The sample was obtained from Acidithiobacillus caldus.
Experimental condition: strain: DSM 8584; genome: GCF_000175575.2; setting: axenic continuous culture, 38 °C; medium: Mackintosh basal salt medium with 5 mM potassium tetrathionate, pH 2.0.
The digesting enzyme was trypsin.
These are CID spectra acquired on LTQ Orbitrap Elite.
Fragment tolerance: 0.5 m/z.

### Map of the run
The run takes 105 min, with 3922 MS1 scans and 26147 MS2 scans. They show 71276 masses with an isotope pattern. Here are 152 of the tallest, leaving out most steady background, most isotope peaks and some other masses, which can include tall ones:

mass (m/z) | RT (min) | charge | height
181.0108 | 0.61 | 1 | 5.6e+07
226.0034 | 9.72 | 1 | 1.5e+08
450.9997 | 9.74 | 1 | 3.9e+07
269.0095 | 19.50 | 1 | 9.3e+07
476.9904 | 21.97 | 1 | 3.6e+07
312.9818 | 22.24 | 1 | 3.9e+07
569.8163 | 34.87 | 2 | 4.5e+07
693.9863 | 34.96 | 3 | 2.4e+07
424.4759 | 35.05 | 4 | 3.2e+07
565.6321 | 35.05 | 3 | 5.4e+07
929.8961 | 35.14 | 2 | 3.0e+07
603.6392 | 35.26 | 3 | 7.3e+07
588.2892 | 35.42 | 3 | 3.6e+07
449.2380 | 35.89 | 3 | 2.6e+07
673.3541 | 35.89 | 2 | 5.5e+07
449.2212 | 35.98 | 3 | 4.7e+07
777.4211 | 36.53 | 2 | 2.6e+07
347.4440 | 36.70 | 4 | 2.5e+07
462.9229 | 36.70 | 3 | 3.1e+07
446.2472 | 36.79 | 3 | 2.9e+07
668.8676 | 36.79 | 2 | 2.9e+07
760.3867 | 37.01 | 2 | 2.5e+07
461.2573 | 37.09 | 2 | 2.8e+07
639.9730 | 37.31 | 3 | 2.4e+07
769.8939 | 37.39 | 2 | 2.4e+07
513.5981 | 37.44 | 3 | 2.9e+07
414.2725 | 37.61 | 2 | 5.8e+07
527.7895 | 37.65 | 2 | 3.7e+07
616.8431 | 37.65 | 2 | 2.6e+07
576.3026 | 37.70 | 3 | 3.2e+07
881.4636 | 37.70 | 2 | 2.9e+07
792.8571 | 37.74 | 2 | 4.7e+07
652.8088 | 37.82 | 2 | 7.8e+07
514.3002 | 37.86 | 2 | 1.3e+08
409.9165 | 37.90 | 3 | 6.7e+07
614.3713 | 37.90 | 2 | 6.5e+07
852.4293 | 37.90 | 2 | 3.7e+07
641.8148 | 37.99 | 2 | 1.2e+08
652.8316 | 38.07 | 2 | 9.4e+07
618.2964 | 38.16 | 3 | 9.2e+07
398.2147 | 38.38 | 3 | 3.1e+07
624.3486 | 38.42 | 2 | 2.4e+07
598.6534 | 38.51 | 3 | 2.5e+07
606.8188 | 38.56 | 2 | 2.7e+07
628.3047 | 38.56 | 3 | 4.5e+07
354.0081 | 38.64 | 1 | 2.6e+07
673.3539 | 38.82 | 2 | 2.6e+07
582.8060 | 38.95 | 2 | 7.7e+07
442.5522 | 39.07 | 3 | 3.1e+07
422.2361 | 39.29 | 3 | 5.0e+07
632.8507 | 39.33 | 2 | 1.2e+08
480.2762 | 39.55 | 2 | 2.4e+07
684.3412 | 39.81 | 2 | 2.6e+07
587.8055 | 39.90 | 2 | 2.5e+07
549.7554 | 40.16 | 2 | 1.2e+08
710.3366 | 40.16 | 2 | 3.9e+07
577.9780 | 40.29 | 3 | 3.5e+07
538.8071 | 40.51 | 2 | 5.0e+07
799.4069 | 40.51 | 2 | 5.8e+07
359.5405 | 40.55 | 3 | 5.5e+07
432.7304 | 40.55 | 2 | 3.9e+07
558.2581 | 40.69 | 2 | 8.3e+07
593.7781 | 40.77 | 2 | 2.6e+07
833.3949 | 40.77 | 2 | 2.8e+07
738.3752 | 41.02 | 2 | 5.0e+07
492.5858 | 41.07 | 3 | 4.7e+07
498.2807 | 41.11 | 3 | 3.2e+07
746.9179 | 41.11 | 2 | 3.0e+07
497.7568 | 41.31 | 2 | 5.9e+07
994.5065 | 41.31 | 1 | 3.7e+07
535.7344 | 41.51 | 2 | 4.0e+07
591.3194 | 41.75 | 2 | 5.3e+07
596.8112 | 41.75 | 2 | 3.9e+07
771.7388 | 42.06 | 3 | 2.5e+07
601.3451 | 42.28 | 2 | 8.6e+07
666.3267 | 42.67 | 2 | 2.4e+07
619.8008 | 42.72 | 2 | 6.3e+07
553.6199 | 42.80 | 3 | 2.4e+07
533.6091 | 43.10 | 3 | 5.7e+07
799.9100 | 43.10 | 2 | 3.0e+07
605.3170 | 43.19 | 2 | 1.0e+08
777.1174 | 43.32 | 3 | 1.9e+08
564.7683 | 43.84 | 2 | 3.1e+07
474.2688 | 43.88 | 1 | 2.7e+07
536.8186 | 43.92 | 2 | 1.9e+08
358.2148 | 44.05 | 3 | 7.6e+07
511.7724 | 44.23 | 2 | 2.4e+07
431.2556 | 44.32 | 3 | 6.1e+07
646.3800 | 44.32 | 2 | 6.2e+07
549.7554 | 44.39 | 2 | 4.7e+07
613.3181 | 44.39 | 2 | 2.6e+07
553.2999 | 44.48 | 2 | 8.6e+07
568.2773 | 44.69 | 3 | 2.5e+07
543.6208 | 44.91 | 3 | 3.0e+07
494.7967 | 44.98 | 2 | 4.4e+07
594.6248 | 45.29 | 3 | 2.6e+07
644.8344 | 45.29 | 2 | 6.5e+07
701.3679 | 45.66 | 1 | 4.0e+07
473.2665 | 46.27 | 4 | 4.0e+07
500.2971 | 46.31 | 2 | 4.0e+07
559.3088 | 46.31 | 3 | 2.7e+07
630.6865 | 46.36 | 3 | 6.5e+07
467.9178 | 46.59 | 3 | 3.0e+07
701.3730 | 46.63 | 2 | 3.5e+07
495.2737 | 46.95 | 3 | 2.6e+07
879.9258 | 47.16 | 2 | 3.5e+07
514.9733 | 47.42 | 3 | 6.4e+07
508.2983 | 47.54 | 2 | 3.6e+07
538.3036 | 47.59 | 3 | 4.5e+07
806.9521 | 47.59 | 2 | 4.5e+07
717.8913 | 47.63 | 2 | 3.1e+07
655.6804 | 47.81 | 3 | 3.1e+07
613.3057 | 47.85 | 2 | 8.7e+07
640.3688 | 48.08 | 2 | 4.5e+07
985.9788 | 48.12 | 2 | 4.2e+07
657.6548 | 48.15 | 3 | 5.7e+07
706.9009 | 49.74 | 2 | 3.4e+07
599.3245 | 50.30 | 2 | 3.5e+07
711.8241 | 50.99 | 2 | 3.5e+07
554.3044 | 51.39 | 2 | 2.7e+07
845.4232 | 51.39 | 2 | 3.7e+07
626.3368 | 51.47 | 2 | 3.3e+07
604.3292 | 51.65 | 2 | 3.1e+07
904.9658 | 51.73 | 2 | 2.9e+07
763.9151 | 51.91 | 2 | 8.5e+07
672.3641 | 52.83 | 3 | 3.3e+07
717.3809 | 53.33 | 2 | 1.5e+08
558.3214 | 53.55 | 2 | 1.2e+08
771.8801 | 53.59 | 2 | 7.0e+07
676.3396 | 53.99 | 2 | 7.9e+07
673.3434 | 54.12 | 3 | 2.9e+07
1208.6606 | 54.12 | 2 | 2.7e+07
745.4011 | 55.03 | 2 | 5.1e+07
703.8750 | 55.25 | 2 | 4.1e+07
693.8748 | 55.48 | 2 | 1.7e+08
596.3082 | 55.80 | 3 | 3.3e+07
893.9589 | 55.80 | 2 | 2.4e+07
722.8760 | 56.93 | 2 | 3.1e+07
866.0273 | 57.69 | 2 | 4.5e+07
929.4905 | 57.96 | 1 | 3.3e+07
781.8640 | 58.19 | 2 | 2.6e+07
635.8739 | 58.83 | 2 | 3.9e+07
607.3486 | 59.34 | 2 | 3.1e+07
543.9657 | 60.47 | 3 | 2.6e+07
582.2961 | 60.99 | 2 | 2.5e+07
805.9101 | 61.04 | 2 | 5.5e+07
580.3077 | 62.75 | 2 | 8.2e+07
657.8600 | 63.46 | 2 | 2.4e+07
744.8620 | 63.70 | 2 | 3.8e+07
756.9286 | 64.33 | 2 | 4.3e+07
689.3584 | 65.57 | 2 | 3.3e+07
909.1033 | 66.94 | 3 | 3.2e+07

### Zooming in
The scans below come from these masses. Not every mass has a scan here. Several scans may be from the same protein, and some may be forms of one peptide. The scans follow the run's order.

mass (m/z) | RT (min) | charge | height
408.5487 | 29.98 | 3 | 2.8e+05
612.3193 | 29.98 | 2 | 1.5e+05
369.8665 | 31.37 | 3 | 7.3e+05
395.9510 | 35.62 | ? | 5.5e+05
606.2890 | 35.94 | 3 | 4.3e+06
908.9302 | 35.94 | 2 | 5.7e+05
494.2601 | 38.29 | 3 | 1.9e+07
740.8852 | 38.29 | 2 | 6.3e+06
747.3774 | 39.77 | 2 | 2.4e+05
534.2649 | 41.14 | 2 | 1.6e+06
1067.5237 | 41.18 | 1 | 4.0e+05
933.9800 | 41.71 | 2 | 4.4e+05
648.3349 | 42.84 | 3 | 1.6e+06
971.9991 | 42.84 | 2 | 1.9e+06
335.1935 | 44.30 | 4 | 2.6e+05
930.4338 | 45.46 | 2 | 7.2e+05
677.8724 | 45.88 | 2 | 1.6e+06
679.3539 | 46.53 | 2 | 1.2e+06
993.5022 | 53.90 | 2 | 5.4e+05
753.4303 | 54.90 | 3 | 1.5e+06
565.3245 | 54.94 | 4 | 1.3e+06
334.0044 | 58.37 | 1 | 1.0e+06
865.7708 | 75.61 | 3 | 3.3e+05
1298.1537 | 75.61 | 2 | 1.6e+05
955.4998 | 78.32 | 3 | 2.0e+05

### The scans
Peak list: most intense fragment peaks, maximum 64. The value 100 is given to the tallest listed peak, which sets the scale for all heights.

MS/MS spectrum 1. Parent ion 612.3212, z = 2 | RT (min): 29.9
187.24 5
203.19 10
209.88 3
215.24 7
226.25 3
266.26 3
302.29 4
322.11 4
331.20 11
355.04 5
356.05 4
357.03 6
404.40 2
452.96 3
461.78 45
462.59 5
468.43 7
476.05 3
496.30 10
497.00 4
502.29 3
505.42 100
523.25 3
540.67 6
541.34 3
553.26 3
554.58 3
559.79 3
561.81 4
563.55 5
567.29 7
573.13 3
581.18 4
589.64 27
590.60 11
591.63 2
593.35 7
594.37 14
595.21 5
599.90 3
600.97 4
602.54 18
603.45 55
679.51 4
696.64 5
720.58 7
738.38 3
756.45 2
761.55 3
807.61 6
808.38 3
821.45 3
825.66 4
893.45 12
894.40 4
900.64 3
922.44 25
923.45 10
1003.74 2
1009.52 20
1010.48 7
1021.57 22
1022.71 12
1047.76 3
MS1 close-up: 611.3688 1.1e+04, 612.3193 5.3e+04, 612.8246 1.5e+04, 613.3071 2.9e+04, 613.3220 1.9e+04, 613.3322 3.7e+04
Assignment: TLSPEEVHKPS
Assignment confidence: 0.99
Alternatives: none in contention
Peak labels: a2 187.24; y2 203.19; b2 215.24; b3 302.29; y3 331.20; y8++ 461.78; y9-H2O++ 496.30; y9++ 505.42; y10++ 561.81; y5 567.29; precursor-H2O++ 603.45; b7-H2O 738.38; b7 756.45; b8 893.45; b8 M+1 894.40; y8 922.44; y8 M+1 923.45; y9 1009.52; y9 M+1 1010.48; b9 1021.57; b9 M+1 1022.71

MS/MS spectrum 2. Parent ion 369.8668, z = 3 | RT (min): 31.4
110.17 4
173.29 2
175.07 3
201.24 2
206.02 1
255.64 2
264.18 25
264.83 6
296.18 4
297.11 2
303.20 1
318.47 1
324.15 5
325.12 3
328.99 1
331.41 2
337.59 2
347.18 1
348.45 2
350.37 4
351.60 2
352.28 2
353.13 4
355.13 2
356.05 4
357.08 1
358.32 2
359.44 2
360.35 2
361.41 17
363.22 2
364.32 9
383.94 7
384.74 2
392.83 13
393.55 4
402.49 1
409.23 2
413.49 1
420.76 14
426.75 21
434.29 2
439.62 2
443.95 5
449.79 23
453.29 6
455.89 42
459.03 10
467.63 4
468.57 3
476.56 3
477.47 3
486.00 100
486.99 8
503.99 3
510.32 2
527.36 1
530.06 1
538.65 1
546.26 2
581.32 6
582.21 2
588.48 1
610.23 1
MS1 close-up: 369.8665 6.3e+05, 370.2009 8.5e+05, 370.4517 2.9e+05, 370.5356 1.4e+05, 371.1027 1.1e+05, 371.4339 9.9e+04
Assignment: HWQEPVRR
Assignment confidence: 0.99
Alternatives: none in contention
Peak labels: y1 175.07; y4++ 264.18; a2 296.18; b2 324.15; y6++ 392.83; y7++ 486.00; b4 581.32; b4 M+1 582.21

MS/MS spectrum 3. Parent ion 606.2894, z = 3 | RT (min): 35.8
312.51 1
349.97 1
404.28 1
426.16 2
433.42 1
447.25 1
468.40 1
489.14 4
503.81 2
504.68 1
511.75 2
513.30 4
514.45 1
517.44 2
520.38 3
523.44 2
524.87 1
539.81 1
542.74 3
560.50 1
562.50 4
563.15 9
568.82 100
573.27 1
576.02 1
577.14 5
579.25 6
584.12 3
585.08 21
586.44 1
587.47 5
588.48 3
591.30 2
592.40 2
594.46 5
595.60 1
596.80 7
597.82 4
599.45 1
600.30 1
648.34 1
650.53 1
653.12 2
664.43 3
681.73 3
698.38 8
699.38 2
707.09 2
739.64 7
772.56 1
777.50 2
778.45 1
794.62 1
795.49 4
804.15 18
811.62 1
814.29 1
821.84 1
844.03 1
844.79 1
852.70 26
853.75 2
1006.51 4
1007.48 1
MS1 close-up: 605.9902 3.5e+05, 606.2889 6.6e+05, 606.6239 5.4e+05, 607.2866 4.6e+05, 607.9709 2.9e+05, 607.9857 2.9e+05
Assignment: IPEDTSEYAINASNHR
Assignment confidence: 0.99
Alternatives: none in contention
Peak labels: y4 513.30; y4 M+1 514.45; y9++ 523.44; y15+++ 568.82; b12++ 653.12; y6 698.38; y6 M+1 699.38; y13++ 739.64; y14++ 804.15; y15++ 852.70; b9 1006.51; b9 M+1 1007.48

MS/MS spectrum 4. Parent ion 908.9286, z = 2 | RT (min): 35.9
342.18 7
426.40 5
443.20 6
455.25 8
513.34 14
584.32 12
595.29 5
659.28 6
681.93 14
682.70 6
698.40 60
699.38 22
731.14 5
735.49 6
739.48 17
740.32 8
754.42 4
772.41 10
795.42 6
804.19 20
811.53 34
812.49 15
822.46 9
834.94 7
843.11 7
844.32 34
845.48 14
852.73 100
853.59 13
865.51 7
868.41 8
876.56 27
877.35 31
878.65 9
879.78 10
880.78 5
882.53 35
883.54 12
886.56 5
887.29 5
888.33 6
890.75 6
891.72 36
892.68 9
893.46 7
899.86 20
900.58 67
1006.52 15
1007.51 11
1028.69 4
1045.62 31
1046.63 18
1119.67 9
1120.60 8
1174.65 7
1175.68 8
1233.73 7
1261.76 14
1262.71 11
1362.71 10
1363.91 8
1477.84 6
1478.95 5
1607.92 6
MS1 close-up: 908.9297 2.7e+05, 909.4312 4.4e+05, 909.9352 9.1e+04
Same neutral mass as scan 3, in a different charge state and at about the same time. Recurring here: that scan's b9, y4, y6, y13++, y14++ and y15++.
Assignment: IPEDTSEYAINASNHR
Assignment confidence: 0.99
Alternatives: none in contention
Peak labels: y3 426.40; b4 455.25; y4 513.34; y5 584.32; y12++ 681.93; y6 698.40; y6 M+1 699.38; y13++ 739.48; b7-H2O 754.42; b7 772.41; y14++ 804.19; y7 811.53; y7 M+1 812.49; y15++ 852.73; y8-NH3 865.51; y8 882.53; y8 M+1 883.54; precursor-H2O++ 899.86; b9 1006.52; b9 M+1 1007.51; y9-NH3 1028.69; y9 1045.62; y9 M+1 1046.63; b10 1119.67; b10 M+1 1120.60; y10 1174.65; b11 1233.73; y11 1261.76; y11 M+1 1262.71; y12 1362.71

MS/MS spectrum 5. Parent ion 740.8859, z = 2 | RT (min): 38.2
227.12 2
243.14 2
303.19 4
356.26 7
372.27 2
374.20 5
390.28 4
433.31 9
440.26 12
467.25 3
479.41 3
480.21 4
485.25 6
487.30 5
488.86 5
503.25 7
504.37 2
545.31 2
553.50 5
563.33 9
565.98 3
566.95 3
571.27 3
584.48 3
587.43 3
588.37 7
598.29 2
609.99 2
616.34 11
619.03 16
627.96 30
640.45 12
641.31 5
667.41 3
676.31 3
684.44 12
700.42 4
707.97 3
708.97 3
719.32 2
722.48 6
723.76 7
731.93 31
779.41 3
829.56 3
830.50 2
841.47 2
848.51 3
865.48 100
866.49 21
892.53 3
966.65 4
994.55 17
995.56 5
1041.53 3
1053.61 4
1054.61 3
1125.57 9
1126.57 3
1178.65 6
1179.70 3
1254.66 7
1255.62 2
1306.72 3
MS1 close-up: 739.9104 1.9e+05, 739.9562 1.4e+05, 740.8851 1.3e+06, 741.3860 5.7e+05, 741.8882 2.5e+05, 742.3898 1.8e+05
Assignment: ILEMEPQSLHQR
Assignment confidence: 0.99
Alternatives: none in contention
Peak labels: b2 227.12; y2 303.19; b3 356.26; y7++ 433.31; y3 440.26; b4 487.30; y4 553.50; y9++ 563.33; a5 588.37; b5-H2O 598.29; b5 616.34; y10-H2O++ 619.03; y10++ 627.96; y5 640.45; y5 M+1 641.31; y11++ 684.44; precursor-H2O++ 731.93; b7 841.47; y7-NH3 848.51; y7 865.48; y7 M+1 866.49; y8 994.55; y8 M+1 995.56; b9 1041.53; y9 1125.57; y9 M+1 1126.57; b10 1178.65; b10 M+1 1179.70; y10 1254.66; y10 M+1 1255.62; b11 1306.72

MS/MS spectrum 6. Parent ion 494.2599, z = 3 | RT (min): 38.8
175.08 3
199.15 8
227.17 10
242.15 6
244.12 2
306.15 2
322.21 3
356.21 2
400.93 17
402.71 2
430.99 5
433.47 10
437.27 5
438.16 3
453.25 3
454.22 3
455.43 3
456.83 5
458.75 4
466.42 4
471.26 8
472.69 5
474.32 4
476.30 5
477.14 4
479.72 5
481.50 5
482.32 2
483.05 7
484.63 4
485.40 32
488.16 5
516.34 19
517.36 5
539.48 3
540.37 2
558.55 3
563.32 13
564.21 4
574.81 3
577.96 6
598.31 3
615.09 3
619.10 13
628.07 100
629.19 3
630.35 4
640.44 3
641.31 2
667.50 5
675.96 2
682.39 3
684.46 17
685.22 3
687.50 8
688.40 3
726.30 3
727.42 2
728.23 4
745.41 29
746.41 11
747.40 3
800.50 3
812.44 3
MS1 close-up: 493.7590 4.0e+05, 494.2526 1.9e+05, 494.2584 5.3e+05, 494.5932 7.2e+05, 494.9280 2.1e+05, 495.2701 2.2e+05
The same neutral mass as scan 5, in a different charge state. The peaks in common include that scan's b2, b3, y5, y7++, y9++, y10++ and y11++.
Assignment: ILEMEPQSLHQR
Assignment confidence: 0.99
Alternatives: none in contention
Peak labels: y1 175.08; a2 199.15; b2 227.17; b3 356.21; y7++ 433.47; y9++ 563.32; y10-H2O++ or y10-NH3++ 619.10; y10++ 628.07; y5 640.44; y11++ 684.46

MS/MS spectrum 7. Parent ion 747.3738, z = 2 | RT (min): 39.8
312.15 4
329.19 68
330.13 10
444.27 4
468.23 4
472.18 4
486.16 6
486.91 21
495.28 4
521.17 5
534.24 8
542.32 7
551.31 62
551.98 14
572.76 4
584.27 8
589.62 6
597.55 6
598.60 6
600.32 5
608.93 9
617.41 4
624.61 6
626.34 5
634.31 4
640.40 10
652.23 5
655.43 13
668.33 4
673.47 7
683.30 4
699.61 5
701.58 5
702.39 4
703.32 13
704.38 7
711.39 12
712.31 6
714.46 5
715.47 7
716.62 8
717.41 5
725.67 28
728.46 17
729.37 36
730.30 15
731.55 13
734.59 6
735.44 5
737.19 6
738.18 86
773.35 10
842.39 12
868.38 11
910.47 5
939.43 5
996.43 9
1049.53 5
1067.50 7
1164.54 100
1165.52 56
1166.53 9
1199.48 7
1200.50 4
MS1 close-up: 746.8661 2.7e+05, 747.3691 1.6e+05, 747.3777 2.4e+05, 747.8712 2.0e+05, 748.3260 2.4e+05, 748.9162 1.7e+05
Assignment: YIDELMAGRDGPR with an M+1 precursor
Assignment confidence: 0.90
Alternatives: none in contention
Peak labels: y3-NH3 312.15; y3 329.19; y4 444.27; y9++ 486.91; b4 521.17; y10++ 551.31; y5 600.32; y11++ 608.93; b5 634.31; y6-NH3 640.40; y7-NH3 711.39; y7-NH3 M+1 712.31; y7 728.46; precursor-H2O++ 738.18; y8-NH3 842.39; b9 1049.53; b10 1164.54; b10 M+1 1165.52; y11-NH3 1199.48; y11-NH3 M+1 1200.50

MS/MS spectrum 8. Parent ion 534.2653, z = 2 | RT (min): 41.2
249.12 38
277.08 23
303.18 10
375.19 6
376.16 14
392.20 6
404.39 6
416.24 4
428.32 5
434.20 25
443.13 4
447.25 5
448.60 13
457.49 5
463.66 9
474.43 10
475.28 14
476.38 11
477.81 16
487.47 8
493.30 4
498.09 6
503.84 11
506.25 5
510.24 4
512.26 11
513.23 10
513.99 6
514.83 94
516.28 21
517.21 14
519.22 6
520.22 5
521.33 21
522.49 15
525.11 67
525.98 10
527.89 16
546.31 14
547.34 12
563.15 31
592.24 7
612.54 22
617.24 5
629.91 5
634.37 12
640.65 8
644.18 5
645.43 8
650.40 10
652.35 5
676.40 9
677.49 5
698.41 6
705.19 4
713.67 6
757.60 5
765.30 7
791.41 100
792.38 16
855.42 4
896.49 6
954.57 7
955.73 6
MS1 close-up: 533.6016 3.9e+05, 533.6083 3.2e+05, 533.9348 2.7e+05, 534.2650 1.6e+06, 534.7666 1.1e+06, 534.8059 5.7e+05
Assignment: YIDELMAGR
Assignment confidence: 0.99
Alternatives: none in contention
Peak labels: a2 249.12; b2 277.08; y3 303.18; b3 392.20; y4-H2O 416.24; y4 434.20; a4 493.30; b4 521.33; precursor-H2O++ 525.11; y5 547.34; b5 634.37; y6 676.40; y6 M+1 677.49; b6 765.30; y7 791.41; y7 M+1 792.38

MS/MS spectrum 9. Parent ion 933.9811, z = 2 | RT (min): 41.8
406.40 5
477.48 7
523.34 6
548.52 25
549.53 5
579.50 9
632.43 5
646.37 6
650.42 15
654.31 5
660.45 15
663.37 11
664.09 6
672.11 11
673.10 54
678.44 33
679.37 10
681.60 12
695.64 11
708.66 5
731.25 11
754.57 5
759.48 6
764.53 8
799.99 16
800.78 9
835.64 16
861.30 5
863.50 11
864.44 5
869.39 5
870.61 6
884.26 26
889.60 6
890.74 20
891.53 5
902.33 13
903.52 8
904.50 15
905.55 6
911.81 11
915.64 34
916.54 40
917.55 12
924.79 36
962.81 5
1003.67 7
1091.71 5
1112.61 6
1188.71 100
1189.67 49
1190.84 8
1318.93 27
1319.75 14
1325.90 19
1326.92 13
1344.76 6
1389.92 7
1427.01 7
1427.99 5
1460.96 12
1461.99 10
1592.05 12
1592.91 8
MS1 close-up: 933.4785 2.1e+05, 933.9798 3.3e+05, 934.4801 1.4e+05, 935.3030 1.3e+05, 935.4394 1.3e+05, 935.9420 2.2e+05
Assignment: no reliable match

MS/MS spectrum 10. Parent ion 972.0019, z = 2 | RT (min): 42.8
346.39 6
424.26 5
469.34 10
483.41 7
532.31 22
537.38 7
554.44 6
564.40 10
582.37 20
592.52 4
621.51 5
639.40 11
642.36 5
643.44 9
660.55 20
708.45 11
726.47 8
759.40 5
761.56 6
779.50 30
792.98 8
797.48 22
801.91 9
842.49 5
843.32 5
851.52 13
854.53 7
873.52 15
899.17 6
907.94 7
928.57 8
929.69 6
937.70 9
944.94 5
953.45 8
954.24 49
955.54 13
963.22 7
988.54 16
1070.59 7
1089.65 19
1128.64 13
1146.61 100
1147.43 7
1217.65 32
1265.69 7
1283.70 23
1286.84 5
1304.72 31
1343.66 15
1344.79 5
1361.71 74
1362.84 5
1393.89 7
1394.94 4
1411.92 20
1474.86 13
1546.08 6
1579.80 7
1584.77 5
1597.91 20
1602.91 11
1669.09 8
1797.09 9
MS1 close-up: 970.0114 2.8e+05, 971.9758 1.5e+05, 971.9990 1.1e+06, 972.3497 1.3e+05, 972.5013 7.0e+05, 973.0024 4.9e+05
Assignment: GALVGALGSAGTDNVQGEAQK
Assignment confidence: 0.99
Alternatives: none in contention
Peak labels: y3 346.39; b6 469.34; y5 532.31; a7 554.44; b7-H2O 564.40; b7 582.37; b8-H2O 621.51; b8 639.40; y6-H2O 642.36; y6-NH3 643.44; y6 660.55; b9-H2O 708.45; b9 726.47; y7 759.40; b10-H2O 779.50; y17-H2O++ 792.98; b10 797.48; y17++ 801.91; y18-H2O++ 842.49; y18++ 851.52; b11 854.53; y8 873.52; y19++ 907.94; b12-H2O 937.70; b12 955.54; precursor-H2O++ 963.22; y9 988.54; b13 1070.59; y10 1089.65; y11-H2O 1128.64; y11 1146.61; y11 M+1 1147.43; y12 1217.65; b15-H2O 1265.69; b15 1283.70; y13 1304.72; y14-H2O 1343.66; y14-H2O M+1 1344.79; y14 1361.71; y14 M+1 1362.84; b16-H2O 1393.89; b16-H2O M+1 1394.94; b16 1411.92; y15 1474.86; b18-H2O 1579.80; y17-H2O 1584.77; b18 1597.91; y17 1602.91; b20 1797.09

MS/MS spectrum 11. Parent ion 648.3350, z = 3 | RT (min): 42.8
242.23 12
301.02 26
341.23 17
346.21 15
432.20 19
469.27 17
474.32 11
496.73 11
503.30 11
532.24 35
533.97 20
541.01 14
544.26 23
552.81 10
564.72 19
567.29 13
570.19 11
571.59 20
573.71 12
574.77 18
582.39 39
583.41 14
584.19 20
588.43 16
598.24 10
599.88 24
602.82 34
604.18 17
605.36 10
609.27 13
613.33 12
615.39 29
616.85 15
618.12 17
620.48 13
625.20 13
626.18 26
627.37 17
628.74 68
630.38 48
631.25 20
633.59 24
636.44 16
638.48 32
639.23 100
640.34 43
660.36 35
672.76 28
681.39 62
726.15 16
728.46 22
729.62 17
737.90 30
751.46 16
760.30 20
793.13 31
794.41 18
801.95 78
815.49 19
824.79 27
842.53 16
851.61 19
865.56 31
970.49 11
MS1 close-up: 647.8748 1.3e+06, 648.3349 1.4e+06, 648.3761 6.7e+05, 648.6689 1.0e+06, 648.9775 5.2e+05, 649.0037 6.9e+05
The same neutral mass as scan 10, at another charge and at about the same time. Recurring here: that scan's b6, b7, b8, y3, y5, y6, y17++ and y18++.
Assignment: GALVGALGSAGTDNVQGEAQK
Assignment confidence: 0.99
Alternatives: none in contention
Peak labels: b3 242.23; b4 341.23; y3 346.21; b6 469.27; y5 532.24; y11++ 573.71; b7 582.39; b7 M+1 583.41; y12++ 609.27; b8 639.23; b8 M+1 640.34; y6 660.36; y14++ 681.39; y15++ 737.90; y17++ 801.95; y18++ 851.61; y9-H2O 970.49

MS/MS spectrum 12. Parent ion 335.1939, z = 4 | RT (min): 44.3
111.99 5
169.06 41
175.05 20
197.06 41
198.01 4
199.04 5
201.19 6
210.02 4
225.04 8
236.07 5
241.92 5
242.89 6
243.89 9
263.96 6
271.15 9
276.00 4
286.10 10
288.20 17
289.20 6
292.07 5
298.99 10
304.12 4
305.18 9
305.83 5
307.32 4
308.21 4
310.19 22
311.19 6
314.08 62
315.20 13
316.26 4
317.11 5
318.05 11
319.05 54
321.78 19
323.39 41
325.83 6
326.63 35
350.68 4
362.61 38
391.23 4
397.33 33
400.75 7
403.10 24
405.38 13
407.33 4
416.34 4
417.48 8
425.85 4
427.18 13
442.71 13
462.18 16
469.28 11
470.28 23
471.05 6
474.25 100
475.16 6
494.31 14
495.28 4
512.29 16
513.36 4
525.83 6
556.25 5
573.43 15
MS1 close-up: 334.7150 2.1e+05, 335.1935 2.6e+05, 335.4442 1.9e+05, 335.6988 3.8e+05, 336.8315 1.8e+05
Assignment: MRAEIHALQLR
Assignment confidence: 0.35
Alternatives: none in contention
Peak labels: y1 175.05; b2-NH3 or y2-NH3 271.15; y2 or b2 288.20; y10+++ 403.10; b7++ 405.38; y3 416.34; b8++ 462.18; b4-H2O 470.28; y4-NH3 512.29; y4-NH3 M+1 513.36

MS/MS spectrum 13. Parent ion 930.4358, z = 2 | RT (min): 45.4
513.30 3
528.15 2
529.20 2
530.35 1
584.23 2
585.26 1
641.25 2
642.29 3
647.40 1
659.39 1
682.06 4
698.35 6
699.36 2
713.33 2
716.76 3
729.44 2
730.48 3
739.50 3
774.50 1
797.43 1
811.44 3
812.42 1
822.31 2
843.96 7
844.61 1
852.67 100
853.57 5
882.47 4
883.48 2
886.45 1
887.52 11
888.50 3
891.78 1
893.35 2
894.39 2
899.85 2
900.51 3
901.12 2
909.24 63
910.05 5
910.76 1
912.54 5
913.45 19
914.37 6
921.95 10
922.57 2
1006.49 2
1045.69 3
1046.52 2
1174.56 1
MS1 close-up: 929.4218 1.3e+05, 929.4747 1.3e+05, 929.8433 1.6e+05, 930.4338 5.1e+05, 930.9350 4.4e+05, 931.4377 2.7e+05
Compared with scan 3, the neutral mass is about 43.01 Da heavier. Recurring here: that scan's y4, y6, y13++ and y15++.
Assignment: [Carbamyl]-IPEDTSEYAINASNHR
Assignment confidence: 0.90
Alternatives: none in contention
Peak labels: y4 513.30; y12++ 682.06; y6 698.35; y6 M+1 699.36; y13++ 739.50; y7 811.44; y7 M+1 812.42; y15++ 852.67; y8 882.47; y8 M+1 883.48; y9 1045.69; y9 M+1 1046.52

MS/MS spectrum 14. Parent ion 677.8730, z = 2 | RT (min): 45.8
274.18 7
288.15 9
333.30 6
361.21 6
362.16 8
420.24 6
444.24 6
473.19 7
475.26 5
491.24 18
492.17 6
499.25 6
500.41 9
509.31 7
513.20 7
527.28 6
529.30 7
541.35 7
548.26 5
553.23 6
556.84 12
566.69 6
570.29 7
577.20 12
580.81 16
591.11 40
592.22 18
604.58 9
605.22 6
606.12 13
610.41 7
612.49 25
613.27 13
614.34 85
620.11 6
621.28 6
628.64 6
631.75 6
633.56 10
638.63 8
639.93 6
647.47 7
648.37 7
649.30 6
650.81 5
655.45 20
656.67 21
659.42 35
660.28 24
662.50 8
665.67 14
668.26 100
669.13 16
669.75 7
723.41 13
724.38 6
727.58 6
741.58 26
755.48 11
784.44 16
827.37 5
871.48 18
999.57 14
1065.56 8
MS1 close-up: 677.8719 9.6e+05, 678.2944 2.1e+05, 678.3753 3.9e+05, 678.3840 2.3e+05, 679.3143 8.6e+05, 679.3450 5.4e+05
Assignment: ELIQSGLPGADVR
Assignment confidence: 0.99
Alternatives: none in contention
Peak labels: y2 274.18; y10-H2O++ 491.24; y5-H2O 499.25; y10++ 500.41; b5-H2O 553.23; y11++ 556.84; b6-H2O 610.41; y6 614.34; b7-H2O 723.41; y8 784.44; y9 871.48; y10 999.57

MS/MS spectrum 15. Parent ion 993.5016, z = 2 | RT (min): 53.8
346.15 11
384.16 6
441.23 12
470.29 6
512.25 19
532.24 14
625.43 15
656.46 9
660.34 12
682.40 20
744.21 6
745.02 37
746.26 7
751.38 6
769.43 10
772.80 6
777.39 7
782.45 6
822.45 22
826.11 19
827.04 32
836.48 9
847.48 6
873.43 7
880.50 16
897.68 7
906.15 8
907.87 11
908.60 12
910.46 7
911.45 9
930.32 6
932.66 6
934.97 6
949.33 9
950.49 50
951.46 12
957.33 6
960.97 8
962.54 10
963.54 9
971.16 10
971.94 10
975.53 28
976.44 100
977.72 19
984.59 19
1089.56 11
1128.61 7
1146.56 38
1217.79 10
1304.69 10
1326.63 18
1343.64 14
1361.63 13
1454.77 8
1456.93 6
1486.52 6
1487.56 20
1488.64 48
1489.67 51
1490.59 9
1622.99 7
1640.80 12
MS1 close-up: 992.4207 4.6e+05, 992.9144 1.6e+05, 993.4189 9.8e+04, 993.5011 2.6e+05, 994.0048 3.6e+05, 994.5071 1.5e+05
Relative to scan 10, this peptide measures about 43.00 Da heavier. Recurring here: scan 10's y3, y5, y6, y8, y10, y11, y13 and y14. Shifted by that mass: that scan's b6 to 512.25, b7 to 625.43, b8 to 682.40, b9 to 769.43, b11 to 897.68.
Assignment: [Carbamyl]-GALVGALGSAGTDNVQGEAQK
Assignment confidence: 0.90
Alternatives: none in contention
Peak labels: y3 346.15; b4 384.16; b5 441.23; b6 512.25; y5 532.24; b7 625.43; y6 660.34; b8 682.40; b9-H2O 751.38; b9 769.43; b10-H2O 822.45; y8 873.43; b11 897.68; precursor-H2O++ 984.59; y10 1089.56; y11-H2O 1128.61; y11 1146.56; y13 1304.69; b15 1326.63; y14-H2O 1343.64; y14 1361.63; b16 1454.77; b18 1640.80

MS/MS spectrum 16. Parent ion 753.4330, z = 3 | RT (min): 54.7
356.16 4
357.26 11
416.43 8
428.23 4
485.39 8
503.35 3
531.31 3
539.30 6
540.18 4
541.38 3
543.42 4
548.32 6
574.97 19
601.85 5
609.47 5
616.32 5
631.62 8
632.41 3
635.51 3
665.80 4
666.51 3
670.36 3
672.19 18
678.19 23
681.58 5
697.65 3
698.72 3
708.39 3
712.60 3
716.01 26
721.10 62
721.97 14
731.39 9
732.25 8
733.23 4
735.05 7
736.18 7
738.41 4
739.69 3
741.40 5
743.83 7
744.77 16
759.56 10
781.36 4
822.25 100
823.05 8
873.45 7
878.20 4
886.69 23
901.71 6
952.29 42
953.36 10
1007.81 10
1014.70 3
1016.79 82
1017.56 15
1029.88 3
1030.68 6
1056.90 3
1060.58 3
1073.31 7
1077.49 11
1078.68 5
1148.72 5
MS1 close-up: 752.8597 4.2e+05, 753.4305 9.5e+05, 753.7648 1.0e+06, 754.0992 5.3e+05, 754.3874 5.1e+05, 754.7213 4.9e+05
Against scan 6, the neutral mass is about 777.52 Da heavier. Recurring here: that scan's b3. Moved by the same mass, divided by the ion's charge: scan 6's y7++ to 822.25 (y15++ here), y9++ to 952.29 (y17++ here), y10++ to 1016.79 (y18++ here), y11++ to 1073.31 (y19++ here).
Assignment: ILEMEPQSLHQRVPVILGAK
Assignment confidence: 0.99
Alternatives: none in contention
Peak labels: b3 356.16; b6++ 357.26; y11++ 609.47; b5 616.32; y18-H2O+++ 672.19; y18+++ 678.19; y19+++ 716.01; b13++ 781.36; y15++ 822.25; y16++ 886.69; y17++ 952.29; y18-H2O++ 1007.81; y18++ 1016.79; y19++ 1073.31

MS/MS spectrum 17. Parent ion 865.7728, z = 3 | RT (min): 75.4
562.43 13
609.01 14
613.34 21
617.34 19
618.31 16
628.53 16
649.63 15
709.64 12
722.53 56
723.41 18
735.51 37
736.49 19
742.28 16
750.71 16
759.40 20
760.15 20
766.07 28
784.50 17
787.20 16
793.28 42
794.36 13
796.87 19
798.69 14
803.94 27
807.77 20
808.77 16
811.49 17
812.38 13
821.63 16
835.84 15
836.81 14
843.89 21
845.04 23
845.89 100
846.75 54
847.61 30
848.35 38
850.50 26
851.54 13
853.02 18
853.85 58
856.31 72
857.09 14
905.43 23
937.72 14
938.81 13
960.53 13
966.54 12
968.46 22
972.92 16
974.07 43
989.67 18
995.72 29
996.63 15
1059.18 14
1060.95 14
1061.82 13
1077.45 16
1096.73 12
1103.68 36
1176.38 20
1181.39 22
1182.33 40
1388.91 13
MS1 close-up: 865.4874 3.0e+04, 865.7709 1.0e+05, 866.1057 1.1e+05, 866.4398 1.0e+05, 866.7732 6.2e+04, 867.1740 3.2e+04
Assignment: LLYEANPMAFLVEQAGGAASTGTQR
Assignment confidence: 0.90
Alternatives: none in contention
Peak labels: y5 562.43; y13++ 617.34; y16++ 796.87; b15++ 845.89; y9 848.35; y10 905.43; b19++ 974.07; b21-H2O++ 1059.18; b22++ 1096.73; y22++ 1103.68

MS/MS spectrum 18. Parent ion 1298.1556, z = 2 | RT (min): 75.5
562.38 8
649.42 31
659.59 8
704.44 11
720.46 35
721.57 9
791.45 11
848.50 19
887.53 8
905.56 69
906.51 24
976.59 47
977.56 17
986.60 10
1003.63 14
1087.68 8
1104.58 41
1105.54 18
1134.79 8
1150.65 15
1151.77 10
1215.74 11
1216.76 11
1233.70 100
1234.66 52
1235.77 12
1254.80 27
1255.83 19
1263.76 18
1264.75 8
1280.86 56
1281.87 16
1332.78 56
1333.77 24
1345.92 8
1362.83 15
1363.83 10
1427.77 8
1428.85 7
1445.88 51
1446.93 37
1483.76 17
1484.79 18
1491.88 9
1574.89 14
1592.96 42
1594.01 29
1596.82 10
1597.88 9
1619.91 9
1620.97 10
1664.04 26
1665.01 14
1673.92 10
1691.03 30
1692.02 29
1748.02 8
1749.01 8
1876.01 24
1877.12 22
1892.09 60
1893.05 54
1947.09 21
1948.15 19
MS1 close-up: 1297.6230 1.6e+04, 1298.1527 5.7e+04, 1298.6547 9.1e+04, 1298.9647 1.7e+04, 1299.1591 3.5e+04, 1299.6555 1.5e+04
The same neutral mass as scan 17, in a different charge state and at about the same time. Recurring here: scan 17's y5, y9 and y10.
Assignment: LLYEANPMAFLVEQAGGAASTGTQR
Assignment confidence: 0.99
Alternatives: none in contention
Peak labels: y5 562.38; y6 649.42; b6 704.44; y7 720.46; y7 M+1 721.57; y8 791.45; y9 848.50; y10-H2O 887.53; y10 905.56; y10 M+1 906.51; y11 976.59; y11 M+1 977.56; b9-NH3 986.60; b9 1003.63; y12-NH3 1087.68; y12 1104.58; y12 M+1 1105.54; b10 1150.65; b10 M+1 1151.77; y13-H2O 1215.74; y13 1233.70; y13 M+1 1234.66; b11 1263.76; b11 M+1 1264.75; y14 1332.78; y14 M+1 1333.77; b12-NH3 1345.92; b12 1362.83; b12 M+1 1363.83; y15-H2O 1427.77; y15 1445.88; y15 M+1 1446.93; b13 1491.88; y16-H2O 1574.89; y16 1592.96; y16 M+1 1594.01; b14 1619.91; b14 M+1 1620.97; y17 1664.04; y17 M+1 1665.01; b15-NH3 1673.92; b15 1691.03; b15 M+1 1692.02; b16 1748.02; b16 M+1 1749.01; b18 1876.01; b18 M+1 1877.12; y19 1892.09; y19 M+1 1893.05; b19 1947.09; b19 M+1 1948.15

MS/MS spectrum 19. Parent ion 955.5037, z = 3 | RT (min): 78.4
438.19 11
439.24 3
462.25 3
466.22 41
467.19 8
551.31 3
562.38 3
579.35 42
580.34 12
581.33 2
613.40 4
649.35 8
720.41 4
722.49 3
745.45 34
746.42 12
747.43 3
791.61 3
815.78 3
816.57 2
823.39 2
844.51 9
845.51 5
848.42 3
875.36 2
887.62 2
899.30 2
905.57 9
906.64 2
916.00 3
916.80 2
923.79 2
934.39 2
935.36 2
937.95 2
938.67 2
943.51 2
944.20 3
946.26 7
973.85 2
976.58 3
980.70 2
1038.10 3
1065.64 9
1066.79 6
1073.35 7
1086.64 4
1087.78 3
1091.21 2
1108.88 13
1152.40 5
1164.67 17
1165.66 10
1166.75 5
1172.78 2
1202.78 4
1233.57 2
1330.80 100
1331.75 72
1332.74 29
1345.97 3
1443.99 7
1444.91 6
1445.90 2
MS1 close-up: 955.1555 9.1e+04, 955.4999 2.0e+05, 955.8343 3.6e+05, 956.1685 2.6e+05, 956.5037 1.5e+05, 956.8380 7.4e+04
Relative to scan 18, this peptide measures about 269.19 Da heavier. The peaks in common include scan 18's y5, y6, y7, y8, y9, y10, y11 and y13.
Assignment: LRLLYEANPMAFLVEQAGGAASTGTQR
Assignment confidence: 0.99
Alternatives: none in contention
Peak labels: y5 562.38; y6 649.35; y7 720.41; y8 791.61; y9 848.42; y10 905.57; y10 M+1 906.64; y11 976.58; b20++ 1073.35; y12-H2O 1086.64; y12-H2O M+1 1087.78; b21++ 1108.88; b22++ 1152.40; b23++ 1202.78; y13 1233.57; b26++ 1345.97

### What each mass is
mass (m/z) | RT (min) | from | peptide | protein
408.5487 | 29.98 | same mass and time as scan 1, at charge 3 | TLSPEEVHKPS | BolA family transcriptional regulator (A0A1E7YMR4)
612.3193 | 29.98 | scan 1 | TLSPEEVHKPS | BolA family transcriptional regulator (A0A1E7YMR4)
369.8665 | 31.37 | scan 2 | HWQEPVRR | fbp
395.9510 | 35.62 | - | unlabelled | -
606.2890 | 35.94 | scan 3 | IPEDTSEYAINASNHR | fbp
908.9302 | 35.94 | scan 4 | IPEDTSEYAINASNHR | fbp
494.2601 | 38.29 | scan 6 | ILEMEPQSLHQR | fbp
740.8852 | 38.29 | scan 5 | ILEMEPQSLHQR | fbp
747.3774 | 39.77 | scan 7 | YIDELMAGRDGPR with an M+1 precursor | fbp
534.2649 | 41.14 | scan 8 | YIDELMAGR | fbp
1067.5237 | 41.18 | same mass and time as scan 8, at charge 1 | YIDELMAGR | fbp
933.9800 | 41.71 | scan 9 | unlabelled | -
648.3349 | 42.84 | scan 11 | GALVGALGSAGTDNVQGEAQK | fbp
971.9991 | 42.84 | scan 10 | GALVGALGSAGTDNVQGEAQK | fbp
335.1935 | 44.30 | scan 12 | MRAEIHALQLR (only a guess) | BolA family transcriptional regulator (A0A1E7YMR4), if the peptide is right
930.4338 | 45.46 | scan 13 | [Carbamyl]-IPEDTSEYAINASNHR | fbp
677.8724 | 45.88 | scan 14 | ELIQSGLPGADVR | BolA family transcriptional regulator (A0A1E7YMR4)
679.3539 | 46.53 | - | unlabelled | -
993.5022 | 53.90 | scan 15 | [Carbamyl]-GALVGALGSAGTDNVQGEAQK | fbp
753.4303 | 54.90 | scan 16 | ILEMEPQSLHQRVPVILGAK | fbp
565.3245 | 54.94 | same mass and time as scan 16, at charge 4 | ILEMEPQSLHQRVPVILGAK | fbp
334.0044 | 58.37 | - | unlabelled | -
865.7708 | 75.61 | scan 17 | LLYEANPMAFLVEQAGGAASTGTQR | fbp
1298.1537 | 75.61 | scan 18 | LLYEANPMAFLVEQAGGAASTGTQR | fbp
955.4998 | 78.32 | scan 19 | LRLLYEANPMAFLVEQAGGAASTGTQR | fbp

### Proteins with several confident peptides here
- Scans 1 and 14: 2 peptides of BolA family transcriptional regulator (BAE27_07805, A0A1E7YMR4). These scans cover residues 8-20 and 69-79 of its 79 residues. Scan 12 may belong here too.
- Scans 2, 3, 4, 5, 6, 7, 8, 10, 11, 13, 15, 16, 17, 18 and 19: 9 peptides of Fructose-1,6-bisphosphatase class 1 (fbp, A0A1E7YKW4). These scans cover residues 46-66, 199-235 and 276-322 of its 335 residues.